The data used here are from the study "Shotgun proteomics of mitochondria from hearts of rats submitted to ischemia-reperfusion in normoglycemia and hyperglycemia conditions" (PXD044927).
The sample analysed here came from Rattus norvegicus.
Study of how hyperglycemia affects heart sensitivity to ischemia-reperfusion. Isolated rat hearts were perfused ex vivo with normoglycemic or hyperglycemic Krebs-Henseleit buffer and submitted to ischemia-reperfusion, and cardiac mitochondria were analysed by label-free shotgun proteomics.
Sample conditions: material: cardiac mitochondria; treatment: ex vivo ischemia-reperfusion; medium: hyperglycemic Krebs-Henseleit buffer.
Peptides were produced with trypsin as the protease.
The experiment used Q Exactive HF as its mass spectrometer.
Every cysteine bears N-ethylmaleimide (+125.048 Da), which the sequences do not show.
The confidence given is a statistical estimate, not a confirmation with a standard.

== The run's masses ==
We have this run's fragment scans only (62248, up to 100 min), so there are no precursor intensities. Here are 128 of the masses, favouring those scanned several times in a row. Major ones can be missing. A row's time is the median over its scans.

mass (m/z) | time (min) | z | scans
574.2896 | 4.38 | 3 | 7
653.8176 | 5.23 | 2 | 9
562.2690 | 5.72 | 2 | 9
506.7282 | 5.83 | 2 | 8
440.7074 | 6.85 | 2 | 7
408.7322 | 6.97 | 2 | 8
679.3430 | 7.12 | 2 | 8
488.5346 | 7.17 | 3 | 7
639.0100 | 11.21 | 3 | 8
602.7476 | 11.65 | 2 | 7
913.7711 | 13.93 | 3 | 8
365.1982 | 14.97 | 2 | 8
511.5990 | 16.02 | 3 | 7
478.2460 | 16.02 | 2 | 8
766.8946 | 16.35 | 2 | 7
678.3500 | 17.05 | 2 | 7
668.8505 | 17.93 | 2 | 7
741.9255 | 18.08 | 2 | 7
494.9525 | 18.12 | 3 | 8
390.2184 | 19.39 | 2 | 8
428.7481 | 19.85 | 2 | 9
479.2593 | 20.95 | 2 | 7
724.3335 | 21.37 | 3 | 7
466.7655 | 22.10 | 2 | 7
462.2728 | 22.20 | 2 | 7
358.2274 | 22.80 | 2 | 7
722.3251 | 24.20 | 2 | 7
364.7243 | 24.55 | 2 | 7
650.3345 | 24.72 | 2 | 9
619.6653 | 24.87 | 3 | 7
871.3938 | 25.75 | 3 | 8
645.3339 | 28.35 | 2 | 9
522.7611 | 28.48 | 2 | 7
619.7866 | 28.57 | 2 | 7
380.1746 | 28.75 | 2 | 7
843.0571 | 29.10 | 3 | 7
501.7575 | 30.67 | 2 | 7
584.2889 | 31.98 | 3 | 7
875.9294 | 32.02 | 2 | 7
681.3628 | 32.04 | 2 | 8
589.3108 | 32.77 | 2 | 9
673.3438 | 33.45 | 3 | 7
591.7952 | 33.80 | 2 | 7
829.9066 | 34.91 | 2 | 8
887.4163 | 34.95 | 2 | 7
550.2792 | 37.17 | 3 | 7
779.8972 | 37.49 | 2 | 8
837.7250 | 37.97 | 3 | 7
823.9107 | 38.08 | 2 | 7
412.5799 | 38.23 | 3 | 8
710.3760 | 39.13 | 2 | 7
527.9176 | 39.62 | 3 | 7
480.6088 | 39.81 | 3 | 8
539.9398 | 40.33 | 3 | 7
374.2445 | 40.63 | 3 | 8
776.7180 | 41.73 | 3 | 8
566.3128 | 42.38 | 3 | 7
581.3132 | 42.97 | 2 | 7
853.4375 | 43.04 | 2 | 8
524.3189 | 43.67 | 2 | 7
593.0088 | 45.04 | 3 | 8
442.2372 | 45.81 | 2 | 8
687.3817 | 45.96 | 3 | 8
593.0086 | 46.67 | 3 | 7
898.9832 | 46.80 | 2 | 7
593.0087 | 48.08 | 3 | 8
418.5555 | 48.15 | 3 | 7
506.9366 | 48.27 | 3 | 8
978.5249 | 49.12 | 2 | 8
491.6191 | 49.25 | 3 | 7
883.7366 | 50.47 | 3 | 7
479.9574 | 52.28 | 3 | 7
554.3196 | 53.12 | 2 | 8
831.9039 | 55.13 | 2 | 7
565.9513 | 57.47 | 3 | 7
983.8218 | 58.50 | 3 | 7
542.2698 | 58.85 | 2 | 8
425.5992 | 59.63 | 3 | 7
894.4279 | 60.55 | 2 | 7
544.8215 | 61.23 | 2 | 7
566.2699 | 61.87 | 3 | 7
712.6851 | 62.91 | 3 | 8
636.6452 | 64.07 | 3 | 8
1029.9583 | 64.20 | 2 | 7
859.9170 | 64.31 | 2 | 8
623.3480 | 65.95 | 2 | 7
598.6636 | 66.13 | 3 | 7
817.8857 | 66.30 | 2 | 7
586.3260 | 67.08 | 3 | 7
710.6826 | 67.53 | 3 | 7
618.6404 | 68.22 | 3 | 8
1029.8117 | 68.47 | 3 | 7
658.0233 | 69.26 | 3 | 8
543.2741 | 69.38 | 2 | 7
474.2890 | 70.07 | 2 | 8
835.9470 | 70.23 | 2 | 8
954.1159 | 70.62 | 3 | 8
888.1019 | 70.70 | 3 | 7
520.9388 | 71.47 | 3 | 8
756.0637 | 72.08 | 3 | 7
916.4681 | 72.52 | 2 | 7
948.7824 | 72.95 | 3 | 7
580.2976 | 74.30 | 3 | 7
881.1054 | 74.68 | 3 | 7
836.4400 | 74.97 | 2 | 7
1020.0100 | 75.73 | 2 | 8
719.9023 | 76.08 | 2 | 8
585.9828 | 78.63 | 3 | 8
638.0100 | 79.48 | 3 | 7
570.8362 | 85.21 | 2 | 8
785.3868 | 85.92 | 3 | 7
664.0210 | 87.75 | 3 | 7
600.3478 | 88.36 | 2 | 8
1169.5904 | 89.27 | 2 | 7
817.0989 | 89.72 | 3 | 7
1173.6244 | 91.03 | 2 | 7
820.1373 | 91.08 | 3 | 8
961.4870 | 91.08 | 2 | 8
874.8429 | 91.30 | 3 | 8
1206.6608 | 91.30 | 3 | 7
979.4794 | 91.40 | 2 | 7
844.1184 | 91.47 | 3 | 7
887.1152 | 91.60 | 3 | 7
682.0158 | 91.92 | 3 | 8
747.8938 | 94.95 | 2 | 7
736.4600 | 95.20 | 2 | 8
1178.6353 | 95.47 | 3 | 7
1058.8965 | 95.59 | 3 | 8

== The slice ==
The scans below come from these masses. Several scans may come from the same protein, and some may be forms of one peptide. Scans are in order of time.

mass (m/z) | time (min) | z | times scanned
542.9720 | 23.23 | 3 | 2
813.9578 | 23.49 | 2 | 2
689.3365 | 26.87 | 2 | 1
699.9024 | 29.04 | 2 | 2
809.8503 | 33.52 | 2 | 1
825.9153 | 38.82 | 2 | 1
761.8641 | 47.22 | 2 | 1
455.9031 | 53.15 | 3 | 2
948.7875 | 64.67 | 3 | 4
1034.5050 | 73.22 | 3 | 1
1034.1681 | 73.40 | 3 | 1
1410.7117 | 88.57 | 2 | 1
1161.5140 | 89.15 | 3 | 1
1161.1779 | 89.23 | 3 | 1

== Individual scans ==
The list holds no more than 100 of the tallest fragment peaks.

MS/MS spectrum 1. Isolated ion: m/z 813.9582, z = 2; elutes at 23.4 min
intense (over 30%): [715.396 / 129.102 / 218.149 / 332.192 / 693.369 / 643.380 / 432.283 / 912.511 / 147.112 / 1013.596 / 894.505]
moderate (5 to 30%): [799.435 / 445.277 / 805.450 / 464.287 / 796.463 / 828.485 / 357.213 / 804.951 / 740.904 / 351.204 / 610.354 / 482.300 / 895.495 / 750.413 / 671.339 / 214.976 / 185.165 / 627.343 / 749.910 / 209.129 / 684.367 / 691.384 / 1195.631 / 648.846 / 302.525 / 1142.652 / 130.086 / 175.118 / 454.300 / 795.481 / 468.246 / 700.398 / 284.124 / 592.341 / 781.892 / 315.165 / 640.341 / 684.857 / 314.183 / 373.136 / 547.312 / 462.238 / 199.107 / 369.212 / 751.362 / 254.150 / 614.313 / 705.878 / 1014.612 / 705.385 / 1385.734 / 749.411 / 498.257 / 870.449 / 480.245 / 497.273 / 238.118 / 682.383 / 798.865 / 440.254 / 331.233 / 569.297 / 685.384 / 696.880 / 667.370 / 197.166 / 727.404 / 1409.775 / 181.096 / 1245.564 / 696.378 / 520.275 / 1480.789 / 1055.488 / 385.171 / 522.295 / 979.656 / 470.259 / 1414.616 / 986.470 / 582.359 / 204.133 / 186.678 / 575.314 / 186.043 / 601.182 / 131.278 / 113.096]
Fragment annotation:
147.112 y1 +K
218.149 y2 +A
331.233 y3 +L
432.283 y4 +T
547.312 y5 +D
715.396 y7 +PA
828.485 y8 +I
1013.596 y10 +GK
1142.652 y11 +E
1385.734 y13 +DQ
693.369 y13^2+
749.910 y14^2+ +I
357.213 b3 +KID
614.313 b5 +QE
671.339 b6 +G
799.435 b7 +K
912.511 b8 +I
1195.631 b11 +PAD
648.846 b12^2+ +T
1409.775 b13 +L
705.385 b13^2+
1480.789 b14 +A
740.904 b14^2+
129.102 y1-18
130.086 y1-17
627.343 y12-17^2+
684.367 y13-18^2+
684.857 y13-17^2+
468.246 b4-17
894.505 b8-18
895.495 b8-17
640.341 b12-17^2+
696.378 b13-18^2+
696.880 b13-17^2+
804.951 precursor-18^2+
805.450 precursor-17^2+
284.124 int. PAD
315.165 int. EGK
373.136 int. DQE
385.171 int. PADT
498.257 int. PADTL
750.413 y14^2+ 13C
Possible sequences:
#1 KIDQEGKIPADTLAK: 0.99

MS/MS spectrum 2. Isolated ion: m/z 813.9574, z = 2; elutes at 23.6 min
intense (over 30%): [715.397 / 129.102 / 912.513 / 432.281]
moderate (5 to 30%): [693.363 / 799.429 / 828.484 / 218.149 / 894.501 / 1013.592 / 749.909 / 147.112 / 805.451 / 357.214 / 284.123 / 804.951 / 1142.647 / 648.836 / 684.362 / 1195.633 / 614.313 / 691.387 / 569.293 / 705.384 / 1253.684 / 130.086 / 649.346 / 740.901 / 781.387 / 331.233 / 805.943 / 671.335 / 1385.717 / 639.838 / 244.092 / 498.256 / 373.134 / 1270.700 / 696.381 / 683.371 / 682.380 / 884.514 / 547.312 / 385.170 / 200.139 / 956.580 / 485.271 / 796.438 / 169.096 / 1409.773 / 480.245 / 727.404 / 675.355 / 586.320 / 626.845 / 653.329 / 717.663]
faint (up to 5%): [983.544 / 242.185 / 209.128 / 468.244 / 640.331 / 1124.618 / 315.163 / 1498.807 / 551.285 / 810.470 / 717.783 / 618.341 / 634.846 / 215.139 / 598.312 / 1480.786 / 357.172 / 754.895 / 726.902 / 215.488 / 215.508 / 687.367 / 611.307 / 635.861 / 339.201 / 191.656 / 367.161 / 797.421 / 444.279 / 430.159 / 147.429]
The same precursor as scan 1 and at about the same time. Recurring here: that scan's y5, y7, y8, y10, y11, y13, y13^2+ and y14^2+.
Fragment annotation:
147.112 y1 +K
218.149 y2 +A
331.233 y3 +L
432.281 y4 +T
547.312 y5 +D
618.341 y6 +A
715.397 y7 +P
828.484 y8 +I
956.580 y9 +K
1013.592 y10 +G
1142.647 y11 +E
1270.700 y12 +Q
635.861 y12^2+
1385.717 y13 +D
693.363 y13^2+
1498.807 y14 +I
749.909 y14^2+
242.185 b2 +KI
357.214 b3 +D
485.271 b4 +Q
614.313 b5 +E
671.335 b6 +G
799.429 b7 +K
912.513 b8 +I
1195.633 b11 +PAD
598.312 b11^2+
648.836 b12^2+ +T
1409.773 b13 +L
705.384 b13^2+
1480.786 b14 +A
740.901 b14^2+
129.102 y1-18
130.086 y1-17
200.139 y2-18
810.470 y8-18
1124.618 y11-18
1253.684 y12-17
626.845 y12-18^2+
684.362 y13-18^2+
339.201 b3-18
468.244 b4-17
653.329 b6-18
894.501 b8-18
639.838 b12-18^2+
640.331 b12-17^2+
696.381 b13-18^2+
586.320 a5
884.514 a8
804.951 precursor-18^2+
805.451 precursor-17^2+
169.096 int. PA
215.139 int. TL
244.092 int. DQ
284.123 int. PAD
315.163 int. EGK
373.134 int. DQE
385.170 int. PADT
430.159 int. DQEG
498.256 int. PADTL
569.293 int. PADTLA
Possible sequences:
#1 KIDQEGKIPADTLAK: 0.99

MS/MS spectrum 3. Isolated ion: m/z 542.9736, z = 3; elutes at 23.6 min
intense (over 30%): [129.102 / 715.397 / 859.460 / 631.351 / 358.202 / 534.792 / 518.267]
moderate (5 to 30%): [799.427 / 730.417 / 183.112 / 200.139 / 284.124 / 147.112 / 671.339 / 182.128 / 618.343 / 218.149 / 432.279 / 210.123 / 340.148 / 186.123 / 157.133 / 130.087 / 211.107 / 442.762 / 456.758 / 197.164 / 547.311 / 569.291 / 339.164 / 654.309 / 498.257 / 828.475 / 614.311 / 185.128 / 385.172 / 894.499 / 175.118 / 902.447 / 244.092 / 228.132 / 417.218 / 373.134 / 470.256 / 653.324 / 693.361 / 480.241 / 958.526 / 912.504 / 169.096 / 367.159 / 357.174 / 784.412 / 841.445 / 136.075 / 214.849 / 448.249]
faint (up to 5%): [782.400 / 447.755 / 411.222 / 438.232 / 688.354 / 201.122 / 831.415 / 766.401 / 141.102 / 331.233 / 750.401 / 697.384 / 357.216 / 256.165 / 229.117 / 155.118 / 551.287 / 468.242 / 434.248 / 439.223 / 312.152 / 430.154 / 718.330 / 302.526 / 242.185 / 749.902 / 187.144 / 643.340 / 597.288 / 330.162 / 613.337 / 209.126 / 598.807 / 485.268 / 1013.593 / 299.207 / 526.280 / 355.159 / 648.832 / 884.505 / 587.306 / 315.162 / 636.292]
The same neutral mass as scan 2, at another charge and at about the same time. Shared peaks include scan 2's y4, y5, y6, y7, y8, y10, y13^2+ and y14^2+.
Fragment annotation:
147.112 y1 +K
218.149 y2 +A
331.233 y3 +L
432.279 y4 +T
547.311 y5 +D
618.343 y6 +A
715.397 y7 +P
358.202 y7^2+
828.475 y8 +I
1013.593 y10 +GK
693.361 y13^2+ +DQE
749.902 y14^2+ +I
242.185 b2 +KI
357.216 b3 +D
485.268 b4 +Q
614.311 b5 +E
671.339 b6 +G
799.427 b7 +K
912.504 b8 +I
456.758 b8^2+
648.832 b12^2+
129.102 y1-18
130.087 y1-17
200.139 y2-18
201.122 y2-17
697.384 y7-18
468.242 b4-17
597.288 b5-17
653.324 b6-18
654.309 b6-17
782.400 b7-17
894.499 b8-18
447.755 b8-18^2+
448.249 b8-17^2+
643.340 a6
284.124 int. PAD
299.207 int. GKI
312.152 int. DTL-18
315.162 int. EGK
330.162 int. DTL
373.134 int. DQE
385.172 int. PADT
430.154 int. DQEG
498.257 int. PADTL
569.291 int. PADTLA
750.401 y14^2+ 13C
Possible sequences:
#1 KIDQEGKIPADTLAK: 0.99
Probably co-isolated: QVEVLTNQR [z=2] - y1 175.118, b2 228.132, b3 357.174, y3 417.218, y4 518.267, y5 631.351, y6 730.417, b7 784.412, y7 859.460, y8 958.526

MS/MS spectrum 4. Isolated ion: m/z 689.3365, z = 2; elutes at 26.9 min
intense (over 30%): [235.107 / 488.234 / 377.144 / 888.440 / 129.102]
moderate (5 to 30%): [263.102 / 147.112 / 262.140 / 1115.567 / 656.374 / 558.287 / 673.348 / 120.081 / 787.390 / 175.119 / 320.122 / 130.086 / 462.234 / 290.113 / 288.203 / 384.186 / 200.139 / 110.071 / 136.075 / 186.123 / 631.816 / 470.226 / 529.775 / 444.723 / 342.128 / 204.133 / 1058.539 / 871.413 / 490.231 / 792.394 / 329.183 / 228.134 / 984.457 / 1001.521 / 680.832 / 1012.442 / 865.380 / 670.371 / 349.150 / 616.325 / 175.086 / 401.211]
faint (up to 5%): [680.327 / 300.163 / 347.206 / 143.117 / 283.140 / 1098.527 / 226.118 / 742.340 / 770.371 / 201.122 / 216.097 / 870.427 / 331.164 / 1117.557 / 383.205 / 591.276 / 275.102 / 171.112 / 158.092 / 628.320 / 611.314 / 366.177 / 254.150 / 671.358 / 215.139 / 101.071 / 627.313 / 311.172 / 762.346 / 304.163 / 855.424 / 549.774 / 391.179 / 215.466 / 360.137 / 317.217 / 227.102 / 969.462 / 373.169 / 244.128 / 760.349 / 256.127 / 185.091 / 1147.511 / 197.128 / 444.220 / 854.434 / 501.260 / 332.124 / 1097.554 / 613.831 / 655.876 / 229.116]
Fragment annotation:
147.112 y1 +K
262.140 y2 +D
391.179 y3 +E
488.234 y4 +P
616.325 y5 +K
673.348 y6 +G
787.390 y7 +N
888.440 y8 +T
444.723 y8^2+
1001.521 y9 +I
501.260 y9^2+
1058.539 y10 +G
529.775 y10^2+
1115.567 y11 +G
558.287 y11^2+
631.816 y12^2+ +F
263.102 b2 +DF
320.122 b3 +G
377.144 b4 +G
490.231 b5 +I
591.276 b6 +T
762.346 b8 +NG
129.102 y1-18
130.086 y1-17
244.128 y2-18
373.169 y3-18
470.226 y4-18
770.371 y7-17
870.427 y8-18
871.413 y8-17
1097.554 y11-18
1098.527 b11-18
235.107 a2
349.150 a4
462.234 a5
680.327 precursor-18^2+
143.117 int. GI-28
171.112 int. GI
186.123 int. GK
197.128 int. IT-18
215.139 int. IT
216.097 int. TN
227.102 int. PE
228.134 int. GGI
300.163 int. NGK
311.172 int. ITN-18
329.183 int. ITN
342.128 int. PED
401.211 int. TNGK
120.081 imm(F)
680.832 precursor-18^2+ 13C
Possible sequences:
#1 DFGGITNGKPEDK: 0.99

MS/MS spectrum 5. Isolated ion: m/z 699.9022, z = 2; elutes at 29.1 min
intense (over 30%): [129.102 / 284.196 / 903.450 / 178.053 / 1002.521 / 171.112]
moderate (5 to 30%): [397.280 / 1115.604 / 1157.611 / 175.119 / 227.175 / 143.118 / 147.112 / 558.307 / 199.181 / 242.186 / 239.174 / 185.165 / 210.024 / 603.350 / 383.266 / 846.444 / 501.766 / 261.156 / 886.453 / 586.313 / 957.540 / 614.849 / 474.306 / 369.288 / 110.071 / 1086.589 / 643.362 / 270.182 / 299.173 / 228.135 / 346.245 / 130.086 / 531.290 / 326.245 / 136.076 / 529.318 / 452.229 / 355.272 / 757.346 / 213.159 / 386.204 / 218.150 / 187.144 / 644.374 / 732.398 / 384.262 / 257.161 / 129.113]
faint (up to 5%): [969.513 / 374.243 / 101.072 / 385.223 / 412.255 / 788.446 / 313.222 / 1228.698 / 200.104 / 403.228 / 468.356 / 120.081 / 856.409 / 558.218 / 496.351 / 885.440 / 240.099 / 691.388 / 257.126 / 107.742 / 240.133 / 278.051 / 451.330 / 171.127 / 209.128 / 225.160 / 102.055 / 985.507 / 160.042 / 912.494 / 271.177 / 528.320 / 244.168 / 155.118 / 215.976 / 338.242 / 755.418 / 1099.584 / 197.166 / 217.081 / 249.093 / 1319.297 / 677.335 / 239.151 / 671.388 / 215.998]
Fragment annotation:
147.112 y1 +K
218.150 y2 +A
346.245 y3 +K
474.306 y4 +Q
603.350 y5 +E
732.398 y6 +E
846.444 y7 +N
903.450 y8 +G
452.229 y8^2+
1002.521 y9 +V
501.766 y9^2+
1115.604 y10 +L
558.307 y10^2+
1228.698 y11 +I
614.849 y11^2+
671.388 y12^2+ +I
171.112 b2 +GI
284.196 b3 +I
397.280 b4 +L
496.351 b5 +V
129.102 y1-18
130.086 y1-17
586.313 y5-17
885.440 y8-18
985.507 y9-17
143.118 a2
369.288 a4
468.356 a5
691.388 precursor-17^2+
185.165 int. LV-28
199.181 int. II-28
213.159 int. LV
227.175 int. II
257.161 int. QK
270.182 int. LVG
326.245 int. ILV
383.266 int. ILVG
386.204 int. EQK
101.072 imm(Q)
102.055 imm(E)
Possible sequences:
#1 GIILVGNEEQKAK: 0.99

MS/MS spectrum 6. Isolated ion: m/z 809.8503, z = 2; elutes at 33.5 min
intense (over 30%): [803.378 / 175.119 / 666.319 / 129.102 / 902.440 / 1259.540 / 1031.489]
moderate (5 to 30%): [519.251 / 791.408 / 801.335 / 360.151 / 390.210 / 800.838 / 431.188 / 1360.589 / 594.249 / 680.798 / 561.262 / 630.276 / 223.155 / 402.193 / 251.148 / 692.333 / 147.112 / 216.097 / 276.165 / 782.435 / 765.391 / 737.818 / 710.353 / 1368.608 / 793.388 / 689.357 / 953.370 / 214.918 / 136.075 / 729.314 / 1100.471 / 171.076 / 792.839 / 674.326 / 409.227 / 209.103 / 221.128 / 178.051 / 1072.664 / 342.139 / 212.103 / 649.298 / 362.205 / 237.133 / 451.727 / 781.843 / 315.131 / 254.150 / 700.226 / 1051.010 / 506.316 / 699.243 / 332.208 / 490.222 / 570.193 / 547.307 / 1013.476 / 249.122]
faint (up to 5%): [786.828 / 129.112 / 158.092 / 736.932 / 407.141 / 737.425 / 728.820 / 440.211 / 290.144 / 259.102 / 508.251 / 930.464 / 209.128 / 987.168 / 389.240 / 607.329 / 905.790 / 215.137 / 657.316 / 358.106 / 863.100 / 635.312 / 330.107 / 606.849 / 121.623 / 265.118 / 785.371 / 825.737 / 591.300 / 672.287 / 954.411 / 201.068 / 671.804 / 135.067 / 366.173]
Fragment annotation:
175.119 y1 +R
276.165 y2 +T
390.210 y3 +N
519.251 y4 +E
666.319 y5 +F
803.378 y6 +H
402.193 y6^2+
902.440 y7 +V
451.727 y7^2+
1031.489 y8 +E
1259.540 y9 +C
630.276 y9^2+
1360.589 y10 +T
680.798 y10^2+
737.818 y11^2+ +N
259.102 b3 +GSN
360.151 b4 +T
953.370 b8
158.092 y1-17
649.298 y5-17
785.371 y6-18
1013.476 y8-18
672.287 y10-17^2+
728.820 y11-18^2+
729.314 y11-17^2+
342.139 b4-18
570.193 b5-18
699.243 b6-18
700.226 b6-17
800.838 precursor-18^2+
801.335 precursor-17^2+
216.097 int. NT
237.133 int. VH
358.106 int. CE
129.112 imm(R)
Possible sequences:
#1 GSNTCEVHFENTR: 0.99

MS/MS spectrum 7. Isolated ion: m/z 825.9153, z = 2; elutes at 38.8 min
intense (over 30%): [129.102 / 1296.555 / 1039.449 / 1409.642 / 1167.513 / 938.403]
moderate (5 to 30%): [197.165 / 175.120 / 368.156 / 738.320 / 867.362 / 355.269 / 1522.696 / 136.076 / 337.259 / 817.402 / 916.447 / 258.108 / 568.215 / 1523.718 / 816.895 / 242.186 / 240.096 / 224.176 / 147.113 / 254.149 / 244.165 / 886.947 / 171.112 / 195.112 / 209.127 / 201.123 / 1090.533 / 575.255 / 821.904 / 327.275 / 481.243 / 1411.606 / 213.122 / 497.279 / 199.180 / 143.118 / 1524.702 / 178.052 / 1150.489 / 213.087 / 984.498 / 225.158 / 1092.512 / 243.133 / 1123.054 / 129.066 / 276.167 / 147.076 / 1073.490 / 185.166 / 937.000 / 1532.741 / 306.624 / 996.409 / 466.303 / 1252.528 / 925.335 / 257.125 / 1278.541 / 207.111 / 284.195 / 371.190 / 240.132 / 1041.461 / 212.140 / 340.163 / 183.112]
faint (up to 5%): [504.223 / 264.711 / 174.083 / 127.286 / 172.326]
Fragment annotation:
175.120 y1 +R
276.167 y2 +T
504.223 y3 +C
575.255 y4 +A
738.320 y5 +Y
867.362 y6 +E
938.403 y7 +A
1039.449 y8 +T
1167.513 y9 +Q
1296.555 y10 +E
1409.642 y11 +I
1522.696 y12 +L
242.186 b2 +KL
355.269 b3 +I
1150.489 y9-17
1278.541 y10-18
224.176 b2-18
225.158 b2-17
337.259 b3-18
466.303 b4-18
327.275 a3
816.895 precursor-18^2+
817.402 precursor-17^2+
240.096 int. EQ-18
243.133 int. IE
258.108 int. EQ
371.190 int. IEQ
136.076 imm(Y)
Possible sequences:
#1 KLIEQTAEYACTR: 0.99

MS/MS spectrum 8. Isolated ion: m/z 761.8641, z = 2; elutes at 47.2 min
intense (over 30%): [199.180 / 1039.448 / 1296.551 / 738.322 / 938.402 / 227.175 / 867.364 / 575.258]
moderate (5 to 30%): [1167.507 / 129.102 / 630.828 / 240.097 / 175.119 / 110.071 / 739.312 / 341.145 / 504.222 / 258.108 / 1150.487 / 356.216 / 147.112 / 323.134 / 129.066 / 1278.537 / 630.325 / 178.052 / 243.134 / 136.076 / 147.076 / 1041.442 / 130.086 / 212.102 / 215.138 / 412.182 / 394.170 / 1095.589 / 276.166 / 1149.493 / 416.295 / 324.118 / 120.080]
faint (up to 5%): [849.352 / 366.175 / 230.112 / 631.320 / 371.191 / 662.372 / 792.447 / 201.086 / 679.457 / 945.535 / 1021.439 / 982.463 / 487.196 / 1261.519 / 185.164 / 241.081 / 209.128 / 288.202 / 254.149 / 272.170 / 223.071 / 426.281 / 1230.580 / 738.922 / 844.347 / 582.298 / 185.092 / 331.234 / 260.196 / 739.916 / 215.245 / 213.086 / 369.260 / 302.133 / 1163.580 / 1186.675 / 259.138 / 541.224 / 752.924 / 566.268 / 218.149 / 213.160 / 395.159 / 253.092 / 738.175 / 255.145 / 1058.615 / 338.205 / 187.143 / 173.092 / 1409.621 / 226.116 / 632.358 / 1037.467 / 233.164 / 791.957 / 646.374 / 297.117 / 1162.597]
Compared with scan 7, this peptide measures about 128.10 Da lighter. The peaks in common include that scan's y4, y5, y6, y7, y8, y9, y10 and y11.
Fragment annotation:
175.119 y1 +R
276.166 y2 +T
504.222 y3 +C
575.258 y4 +A
738.322 y5 +Y
867.364 y6 +E
938.402 y7 +A
1039.448 y8 +T
1167.507 y9 +Q
1296.551 y10 +E
1409.621 y11 +I
227.175 b2 +LI
356.216 b3 +E
259.138 y2-17
487.196 y3-17
849.352 y6-18
1021.439 y8-18
1149.493 y9-18
1150.487 y9-17
1278.537 y10-18
338.205 b3-18
199.180 a2
173.092 int. TA
201.086 int. AE
212.102 int. QT-18
215.138 int. IE-28
230.112 int. QT
240.097 int. EQ-18
243.134 int. IE
258.108 int. EQ
302.133 int. TAE
371.191 int. IEQ
136.076 imm(Y)
Possible sequences:
#1 LIEQTAEYACTR: 0.99

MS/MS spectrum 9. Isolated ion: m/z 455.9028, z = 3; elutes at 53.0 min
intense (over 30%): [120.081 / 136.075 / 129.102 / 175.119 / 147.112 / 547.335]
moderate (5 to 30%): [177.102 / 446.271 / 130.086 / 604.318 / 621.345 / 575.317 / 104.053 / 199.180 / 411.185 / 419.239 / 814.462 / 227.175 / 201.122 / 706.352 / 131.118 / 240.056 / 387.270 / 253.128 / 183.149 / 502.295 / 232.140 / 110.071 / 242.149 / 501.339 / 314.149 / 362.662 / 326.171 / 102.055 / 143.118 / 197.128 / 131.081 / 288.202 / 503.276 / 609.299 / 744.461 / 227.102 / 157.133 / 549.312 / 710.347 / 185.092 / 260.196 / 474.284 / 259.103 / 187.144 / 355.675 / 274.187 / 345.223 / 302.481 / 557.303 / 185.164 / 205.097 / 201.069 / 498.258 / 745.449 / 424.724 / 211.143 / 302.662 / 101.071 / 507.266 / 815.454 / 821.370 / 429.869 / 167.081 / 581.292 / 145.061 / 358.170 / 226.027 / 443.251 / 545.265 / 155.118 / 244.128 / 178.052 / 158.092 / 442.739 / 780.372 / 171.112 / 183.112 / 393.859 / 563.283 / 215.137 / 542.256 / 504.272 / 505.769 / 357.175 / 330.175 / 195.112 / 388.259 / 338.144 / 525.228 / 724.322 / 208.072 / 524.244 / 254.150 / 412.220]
Fragment annotation:
175.119 y1 +R
232.140 y2 +G
345.223 y3 +I
446.271 y4 +T
575.317 y5 +E
706.352 y6 +M
145.061 b2 +SG
259.103 b3 +N
358.170 b4 +V
158.092 y1-17
557.303 y5-18
542.256 b6-18
330.175 a4
102.055 imm(E)
104.053 imm(M)
Possible sequences:
#1 SGNVTTVMETIGR as its M+1 isotope: 0.90

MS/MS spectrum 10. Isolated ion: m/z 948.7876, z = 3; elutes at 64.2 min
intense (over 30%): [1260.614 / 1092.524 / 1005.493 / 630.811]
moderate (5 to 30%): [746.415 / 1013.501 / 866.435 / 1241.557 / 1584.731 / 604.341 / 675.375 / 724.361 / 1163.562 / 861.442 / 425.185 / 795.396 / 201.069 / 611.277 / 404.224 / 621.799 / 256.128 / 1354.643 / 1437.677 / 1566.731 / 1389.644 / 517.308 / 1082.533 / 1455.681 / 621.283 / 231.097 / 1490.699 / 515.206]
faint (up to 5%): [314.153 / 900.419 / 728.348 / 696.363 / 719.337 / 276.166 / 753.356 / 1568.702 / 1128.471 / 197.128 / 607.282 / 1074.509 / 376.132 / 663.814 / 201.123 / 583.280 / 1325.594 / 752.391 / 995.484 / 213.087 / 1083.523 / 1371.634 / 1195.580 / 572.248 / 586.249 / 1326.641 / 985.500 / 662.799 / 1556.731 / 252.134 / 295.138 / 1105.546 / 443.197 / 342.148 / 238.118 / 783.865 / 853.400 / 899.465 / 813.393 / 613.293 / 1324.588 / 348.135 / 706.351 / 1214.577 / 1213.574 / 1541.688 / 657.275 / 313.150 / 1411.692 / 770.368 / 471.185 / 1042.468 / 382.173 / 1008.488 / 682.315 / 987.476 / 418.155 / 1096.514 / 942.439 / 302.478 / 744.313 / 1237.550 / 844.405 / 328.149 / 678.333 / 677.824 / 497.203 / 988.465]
Fragment annotation:
276.166 y2 +TR
404.224 y3 +Q
517.308 y4 +I
604.341 y5 +S
675.375 y6 +A
746.415 y7 +A
861.442 y8 +D
1005.493 y10 +GS
1092.524 y11 +S
1163.562 y12 +A
1260.614 y13 +P
630.811 y13^2+
1389.644 y14 +E
1490.699 y15 +T
201.123 b2 +LS
611.277 b6
724.361 b7 +I
795.396 b8 +A
866.435 b9 +A
1013.501 b10 +F
1241.557 b11 +C
621.283 b11^2+
1354.643 b12 +L
677.824 b12^2+
1455.681 b13 +T
728.348 b13^2+
1584.731 b14 +E
844.405 y8-17
987.476 y10-18
988.465 y10-17
1074.509 y11-18
621.799 y13-18^2+
1371.634 y14-18
706.351 b7-18
995.484 b10-18
1437.677 b13-18
719.337 b13-18^2+
1566.731 b14-18
783.865 b14-18^2+
583.280 a6
696.363 a7
1326.641 a12
1556.731 a14
213.087 int. TE-18
231.097 int. TE
238.118 int. PAS-18
256.128 int. PAS
313.150 int. PASG
314.153 int. CL-28
328.149 int. TEP
342.148 int. CL
348.135 int. FC-28
376.132 int. FC
425.185 int. CLT-18
443.197 int. CLT
515.206 int. PASGSD
Possible sequences:
#1 LSSGEHIAAFCLTEPASGSDAASIQTR: 0.99

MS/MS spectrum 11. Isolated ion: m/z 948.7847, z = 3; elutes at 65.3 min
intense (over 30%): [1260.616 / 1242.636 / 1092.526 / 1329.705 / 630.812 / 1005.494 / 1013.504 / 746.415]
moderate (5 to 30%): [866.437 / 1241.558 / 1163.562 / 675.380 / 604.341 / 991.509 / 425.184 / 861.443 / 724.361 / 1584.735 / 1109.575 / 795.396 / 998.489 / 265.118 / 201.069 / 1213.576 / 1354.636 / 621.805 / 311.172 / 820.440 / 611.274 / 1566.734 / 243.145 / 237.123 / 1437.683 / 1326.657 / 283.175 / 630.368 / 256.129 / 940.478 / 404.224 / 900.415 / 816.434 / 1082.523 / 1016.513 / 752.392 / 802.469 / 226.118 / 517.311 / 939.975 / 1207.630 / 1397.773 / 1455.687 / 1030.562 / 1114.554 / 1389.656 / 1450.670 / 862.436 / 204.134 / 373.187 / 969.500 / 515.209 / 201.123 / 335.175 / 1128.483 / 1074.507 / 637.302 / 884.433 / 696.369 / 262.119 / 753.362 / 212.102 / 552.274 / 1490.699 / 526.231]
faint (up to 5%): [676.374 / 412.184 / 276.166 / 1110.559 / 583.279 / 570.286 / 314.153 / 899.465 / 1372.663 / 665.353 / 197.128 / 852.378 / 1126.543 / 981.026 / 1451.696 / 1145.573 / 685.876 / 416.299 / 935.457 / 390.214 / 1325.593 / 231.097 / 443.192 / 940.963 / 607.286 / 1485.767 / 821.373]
Same precursor as scan 10. The peaks in common include that scan's y8, y10, y11, y12, y13, y13^2+, y14 and y15.
Fragment annotation:
276.166 y2 +TR
404.224 y3 +Q
517.311 y4 +I
604.341 y5 +S
675.380 y6 +A
746.415 y7 +A
861.443 y8 +D
1005.494 y10 +GS
1092.526 y11 +S
1163.562 y12 +A
1260.616 y13 +P
630.812 y13^2+
1389.656 y14 +E
1490.699 y15 +T
201.123 b2 +LS
611.274 b6
724.361 b7 +I
795.396 b8 +A
866.437 b9 +A
1013.504 b10 +F
1241.558 b11 +C
1354.636 b12 +L
1455.687 b13 +T
1584.735 b14 +E
1074.507 y11-18
621.805 y13-18^2+
1437.683 b13-18
1566.734 b14-18
583.279 a6
696.369 a7
1326.657 a12
231.097 int. TE
256.129 int. PAS
425.184 int. CLT-18
443.192 int. CLT
515.209 int. PASGSD
Possible sequences:
#1 LSSGEHIAAFCLTEPASGSDAASIQTR: 0.99

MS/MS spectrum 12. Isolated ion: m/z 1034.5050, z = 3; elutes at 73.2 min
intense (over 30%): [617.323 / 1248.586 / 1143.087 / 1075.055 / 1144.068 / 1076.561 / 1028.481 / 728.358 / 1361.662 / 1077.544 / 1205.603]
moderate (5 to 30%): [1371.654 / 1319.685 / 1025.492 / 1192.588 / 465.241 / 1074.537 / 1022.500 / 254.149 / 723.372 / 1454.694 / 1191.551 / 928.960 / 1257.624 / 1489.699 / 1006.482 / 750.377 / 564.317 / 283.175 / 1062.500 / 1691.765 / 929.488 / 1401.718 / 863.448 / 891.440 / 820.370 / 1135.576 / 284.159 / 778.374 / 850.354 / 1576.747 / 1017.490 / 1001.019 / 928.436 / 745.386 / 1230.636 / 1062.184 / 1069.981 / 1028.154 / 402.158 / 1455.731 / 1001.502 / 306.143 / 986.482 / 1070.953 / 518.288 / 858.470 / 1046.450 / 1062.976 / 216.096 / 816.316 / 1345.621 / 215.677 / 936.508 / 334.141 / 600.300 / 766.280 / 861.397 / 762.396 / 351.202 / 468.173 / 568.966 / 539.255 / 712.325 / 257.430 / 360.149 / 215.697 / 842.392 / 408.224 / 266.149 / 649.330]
Fragment annotation:
351.202 y3 +GFK
408.224 y4 +G
465.241 y5 +G
564.317 y6 +V
750.377 y8 +GE
863.448 y9 +L
1076.561 y11 +NV
1205.603 y12 +E
1401.718 y14 +PV
936.508 y18^2+
1001.019 y19^2+ +E
1074.537 y20^2+ +F
1143.087 y21^2+ +H
360.149 b4
816.316 b7 +CEV
1069.981 b18^2+
1028.154 precursor-18^3+
1028.481 precursor-17^3+
Possible sequences:
#1 GSNTCEVHFENTRVPVENVLGEVGGGFK as its M+1 isotope: 0.99

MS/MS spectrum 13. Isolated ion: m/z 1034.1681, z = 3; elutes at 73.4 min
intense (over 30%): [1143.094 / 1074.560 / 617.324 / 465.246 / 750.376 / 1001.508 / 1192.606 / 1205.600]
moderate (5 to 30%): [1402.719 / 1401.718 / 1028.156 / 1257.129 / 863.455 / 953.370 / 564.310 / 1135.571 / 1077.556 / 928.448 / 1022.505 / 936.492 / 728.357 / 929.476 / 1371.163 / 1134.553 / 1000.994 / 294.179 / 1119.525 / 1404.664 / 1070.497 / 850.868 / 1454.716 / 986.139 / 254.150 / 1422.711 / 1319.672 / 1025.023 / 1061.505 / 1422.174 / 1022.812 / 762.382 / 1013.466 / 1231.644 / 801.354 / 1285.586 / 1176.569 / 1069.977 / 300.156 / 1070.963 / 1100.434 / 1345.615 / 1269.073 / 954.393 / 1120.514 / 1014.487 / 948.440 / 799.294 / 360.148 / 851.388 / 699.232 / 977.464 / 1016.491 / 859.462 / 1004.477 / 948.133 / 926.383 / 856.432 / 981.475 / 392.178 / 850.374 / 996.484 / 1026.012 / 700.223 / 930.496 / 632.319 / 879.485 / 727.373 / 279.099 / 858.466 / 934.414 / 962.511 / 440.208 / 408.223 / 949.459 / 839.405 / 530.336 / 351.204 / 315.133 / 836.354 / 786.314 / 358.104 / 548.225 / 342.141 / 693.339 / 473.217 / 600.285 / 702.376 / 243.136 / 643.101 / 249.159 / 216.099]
Relative to scan 6, the neutral mass is about 1481.80 Da heavier. Shared peaks include that scan's b4 and b8. Moved by the same mass, divided by the ion's charge: that scan's y6^2+ to 1143.094 (y21^2+ here), y7^2+ to 1192.606 (y22^2+ here), y9^2+ to 1371.163 (y24^2+ here).
Fragment annotation:
294.179 y2 +FK
351.204 y3 +G
408.223 y4 +G
465.246 y5 +G
564.310 y6 +V
693.339 y7 +E
750.376 y8 +G
863.455 y9 +L
962.511 y10 +V
1205.600 y12 +EN
1401.718 y14 +PV
879.485 y17^2+ +TRV
936.492 y18^2+ +N
1074.560 y20^2+ +FE
1143.094 y21^2+ +H
1192.606 y22^2+ +V
1257.129 y23^2+ +E
1371.163 y24^2+ +C
948.133 y25^3+ +T
986.139 y26^3+ +N
360.148 b4
953.370 b8
1100.434 b9 +F
850.374 b14^2+
948.440 b16^2+ +PV
1069.977 b18^2+ +EN
1119.525 b19^2+ +V
1269.073 b22^2+ +LGE
1134.553 y21-17^2+
342.141 b4-18
699.232 b6-18
700.223 b6-17
799.294 b7-17
1028.156 precursor-18^3+
300.156 int. LGE
358.104 int. CE
440.208 int. PVEN
850.868 b14^2+ 13C
1402.719 y14 13C
Possible sequences:
#1 GSNTCEVHFENTRVPVENVLGEVGGGFK: 0.99

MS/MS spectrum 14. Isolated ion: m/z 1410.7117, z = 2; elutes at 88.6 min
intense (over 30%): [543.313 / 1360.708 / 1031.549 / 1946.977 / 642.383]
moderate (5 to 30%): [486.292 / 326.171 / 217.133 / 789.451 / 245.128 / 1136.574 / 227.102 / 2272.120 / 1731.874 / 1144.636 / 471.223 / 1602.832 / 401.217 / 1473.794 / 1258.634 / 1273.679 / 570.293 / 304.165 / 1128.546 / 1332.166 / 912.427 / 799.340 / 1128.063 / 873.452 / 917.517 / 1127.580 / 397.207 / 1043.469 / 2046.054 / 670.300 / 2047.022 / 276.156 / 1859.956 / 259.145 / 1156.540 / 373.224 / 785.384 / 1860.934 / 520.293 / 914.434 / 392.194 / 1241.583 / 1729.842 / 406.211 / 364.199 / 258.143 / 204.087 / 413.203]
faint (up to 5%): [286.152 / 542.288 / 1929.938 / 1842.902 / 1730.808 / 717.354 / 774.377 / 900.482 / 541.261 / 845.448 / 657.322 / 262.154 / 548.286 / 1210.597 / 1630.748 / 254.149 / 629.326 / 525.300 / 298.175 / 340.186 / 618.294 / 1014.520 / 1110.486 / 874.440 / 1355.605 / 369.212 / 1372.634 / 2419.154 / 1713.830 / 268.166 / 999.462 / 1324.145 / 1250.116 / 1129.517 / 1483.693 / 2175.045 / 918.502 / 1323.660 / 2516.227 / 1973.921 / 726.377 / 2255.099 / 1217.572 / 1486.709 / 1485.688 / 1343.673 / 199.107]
Fragment annotation:
276.156 y2 +EK
486.292 y4 +PL
543.313 y5 +G
642.383 y6 +V
789.451 y7 +F
917.517 y8 +Q
1031.549 y9 +N
1144.636 y10 +I
1273.679 y11 +E
1360.708 y12 +S
1473.794 y13 +L
1602.832 y14 +E
1731.874 y15 +E
1859.956 y16 +Q
1946.977 y17 +S
2046.054 y18 +V
2272.120 y20 +PE
1136.574 y20^2+
2516.227 y22 +PF
1258.634 y22^2+
1332.166 y23^2+ +F
304.165 b3 +GVF
401.217 b4 +P
548.286 b5 +F
774.377 b7 +PE
873.452 b8 +V
1217.572 b11 +SQE
258.143 y2-18
525.300 y5-18
900.482 y8-17
1014.520 y9-17
1343.673 y12-17
1842.902 y16-17
1929.938 y17-17
2255.099 y20-17
1127.580 y20-18^2+
1128.063 y20-17^2+
1250.116 y22-17^2+
1323.660 y23-17^2+
286.152 b3-18
373.224 a4
520.293 a5
199.107 int. PE-28
217.133 int. FP-28
227.102 int. PE
245.128 int. FP
254.149 int. VGP
268.166 int. GPL
326.171 int. PEV
340.186 int. PLE
392.194 int. FPF
397.207 int. GPLE
413.203 int. PEVS
471.223 int. PFPE
541.261 int. PEVSQ
570.293 int. PFPEV
657.322 int. PFPEVS
670.300 int. PEVSQE
Possible sequences:
#1 GVFPFPEVSQEELSEINQFVGPLEK as its M+1 isotope: 0.99

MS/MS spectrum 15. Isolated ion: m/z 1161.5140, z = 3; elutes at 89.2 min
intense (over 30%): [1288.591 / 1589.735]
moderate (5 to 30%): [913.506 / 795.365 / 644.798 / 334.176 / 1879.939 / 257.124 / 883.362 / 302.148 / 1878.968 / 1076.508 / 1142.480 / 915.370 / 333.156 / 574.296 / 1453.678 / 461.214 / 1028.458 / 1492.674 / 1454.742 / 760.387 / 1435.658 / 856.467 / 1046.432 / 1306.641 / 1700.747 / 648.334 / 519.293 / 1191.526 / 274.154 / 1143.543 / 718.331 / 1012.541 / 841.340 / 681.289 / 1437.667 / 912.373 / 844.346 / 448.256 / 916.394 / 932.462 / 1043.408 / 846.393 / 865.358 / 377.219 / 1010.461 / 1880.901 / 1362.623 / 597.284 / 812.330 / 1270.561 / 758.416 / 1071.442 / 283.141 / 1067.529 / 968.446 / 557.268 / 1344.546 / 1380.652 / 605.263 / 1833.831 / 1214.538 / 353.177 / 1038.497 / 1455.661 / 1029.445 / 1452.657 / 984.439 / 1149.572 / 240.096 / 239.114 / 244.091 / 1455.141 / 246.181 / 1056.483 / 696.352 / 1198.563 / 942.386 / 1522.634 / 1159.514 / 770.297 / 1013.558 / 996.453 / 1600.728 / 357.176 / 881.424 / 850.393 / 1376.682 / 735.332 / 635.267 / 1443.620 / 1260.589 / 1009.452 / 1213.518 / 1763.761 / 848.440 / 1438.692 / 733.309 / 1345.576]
Fragment annotation:
246.181 y2 +VK
377.219 y3 +M
448.256 y4 +A
519.293 y5 +A
648.334 y6 +E
848.440 y8 +SI
1076.508 y9 +C
1191.526 y10 +D
1288.591 y11 +P
644.798 y11^2+
1435.658 y12 +F
718.331 y12^2+
1492.674 y13 +G
1589.735 y14 +P
795.365 y14^2+
334.176 b3 +AYV
681.289 b6 +MES
812.330 b7 +M
883.362 b8 +A
1046.432 b9 +Y
1159.514 b10 +L
1763.761 b16
1270.561 y11-18
1700.747 y15-17
850.393 y15-18^2+
865.358 b8-18
244.091 int. DQ
283.141 int. QPG
302.148 int. PGF
357.176 int. LDQ
770.297 int. PDCSIE
Possible sequences:
#1 AYVMESMAYLTSGMLDQPGFPDCSIEAAMVK as its M+2 isotope: 0.60
#2 AYVMESMAYLTSGMLDQ(deam)PGFPDCSIEAAMVK as its M+1 isotope: 0.30
A deamidated peptide is hard to tell from a heavier isotope of the unmodified one.

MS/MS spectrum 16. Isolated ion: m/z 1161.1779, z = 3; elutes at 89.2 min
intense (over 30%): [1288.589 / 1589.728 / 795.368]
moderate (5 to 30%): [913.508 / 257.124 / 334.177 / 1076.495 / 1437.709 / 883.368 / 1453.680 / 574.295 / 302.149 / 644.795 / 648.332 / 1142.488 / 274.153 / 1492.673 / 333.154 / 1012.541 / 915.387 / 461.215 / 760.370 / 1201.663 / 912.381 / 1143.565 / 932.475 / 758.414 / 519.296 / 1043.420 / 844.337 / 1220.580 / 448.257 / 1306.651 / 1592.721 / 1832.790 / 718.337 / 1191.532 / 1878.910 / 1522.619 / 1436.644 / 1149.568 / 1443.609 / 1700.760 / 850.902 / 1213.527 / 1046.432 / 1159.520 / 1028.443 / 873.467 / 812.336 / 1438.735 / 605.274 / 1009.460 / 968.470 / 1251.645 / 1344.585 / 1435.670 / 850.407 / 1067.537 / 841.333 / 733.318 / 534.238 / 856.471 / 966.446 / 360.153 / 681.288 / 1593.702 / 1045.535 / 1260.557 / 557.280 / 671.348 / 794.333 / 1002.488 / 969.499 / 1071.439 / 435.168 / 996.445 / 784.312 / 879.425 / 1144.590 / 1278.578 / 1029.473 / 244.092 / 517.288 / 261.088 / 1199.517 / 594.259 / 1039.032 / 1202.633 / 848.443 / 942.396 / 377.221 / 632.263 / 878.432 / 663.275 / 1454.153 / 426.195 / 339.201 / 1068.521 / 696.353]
Fragment annotation:
377.221 y3 +MVK
448.257 y4 +A
519.296 y5 +A
648.332 y6 +E
848.443 y8 +SI
1076.495 y9 +C
1191.532 y10 +D
1288.589 y11 +P
644.795 y11^2+
1435.670 y12 +F
718.337 y12^2+
1492.673 y13 +G
1589.728 y14 +P
795.368 y14^2+
1832.790 y16 +DQ
334.177 b3 +AYV
594.259 b5 +ME
681.288 b6 +S
812.336 b7 +M
883.368 b8 +A
1046.432 b9 +Y
1159.520 b10 +L
1260.557 b11 +T
1700.760 y15-17
850.407 y15-18^2+
663.275 b6-18
794.333 b7-18
244.092 int. DQ
261.088 int. ME
302.149 int. PGF
360.153 int. FPD
850.902 y15-18^2+ 13C
Possible sequences:
#1 AYVMESMAYLTSGMLDQPGFPDCSIEAAMVK as its M+1 isotope: 0.75
#2 AYVMESMAYLTSGMLDQ(deam)PGFPDCSIEAAMVK: 0.15
A deamidated peptide is hard to tell from a heavier isotope of the unmodified one.

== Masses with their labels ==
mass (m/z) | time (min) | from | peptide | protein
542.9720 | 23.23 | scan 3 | KIDQEGKIPADTLAK | Acad9
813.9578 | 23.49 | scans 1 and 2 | KIDQEGKIPADTLAK | Acad9
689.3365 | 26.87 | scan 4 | DFGGITNGKPEDK | Acad9
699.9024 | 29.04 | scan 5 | GIILVGNEEQKAK | Acad9
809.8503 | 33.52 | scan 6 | GSNTCEVHFENTR | Acad9
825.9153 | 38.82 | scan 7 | KLIEQTAEYACTR | Acad9
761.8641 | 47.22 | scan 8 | LIEQTAEYACTR | Acad9
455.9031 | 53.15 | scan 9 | SGNVTTVMETIGR as its M+1 isotope | Acad9
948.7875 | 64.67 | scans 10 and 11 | LSSGEHIAAFCLTEPASGSDAASIQTR | Acad9
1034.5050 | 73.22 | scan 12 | GSNTCEVHFENTRVPVENVLGEVGGGFK as its M+1 isotope | Acad9
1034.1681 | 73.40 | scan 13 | GSNTCEVHFENTRVPVENVLGEVGGGFK | Acad9
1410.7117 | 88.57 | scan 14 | GVFPFPEVSQEELSEINQFVGPLEK as its M+1 isotope | Acad9
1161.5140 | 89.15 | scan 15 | AYVMESMAYLTSGMLDQPGFPDCSIEAAMVK as its M+2 isotope (uncertain) | Acad9
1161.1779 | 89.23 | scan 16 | AYVMESMAYLTSGMLDQPGFPDCSIEAAMVK as its M+1 isotope (uncertain) | Acad9

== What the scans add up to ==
- Scans 1, 2, 3, 4, 5, 6, 7, 8, 9, 10, 11, 12, 13, 14, 15 and 16: 11 peptides of Complex I assembly factor ACAD9, mitochondrial (Acad9, B1WC61). These scans cover residues 56-80, 90-104, 156-168, 173-199, 254-266, 271-298, 321-333, 357-387 and 461-473 of its 625 residues.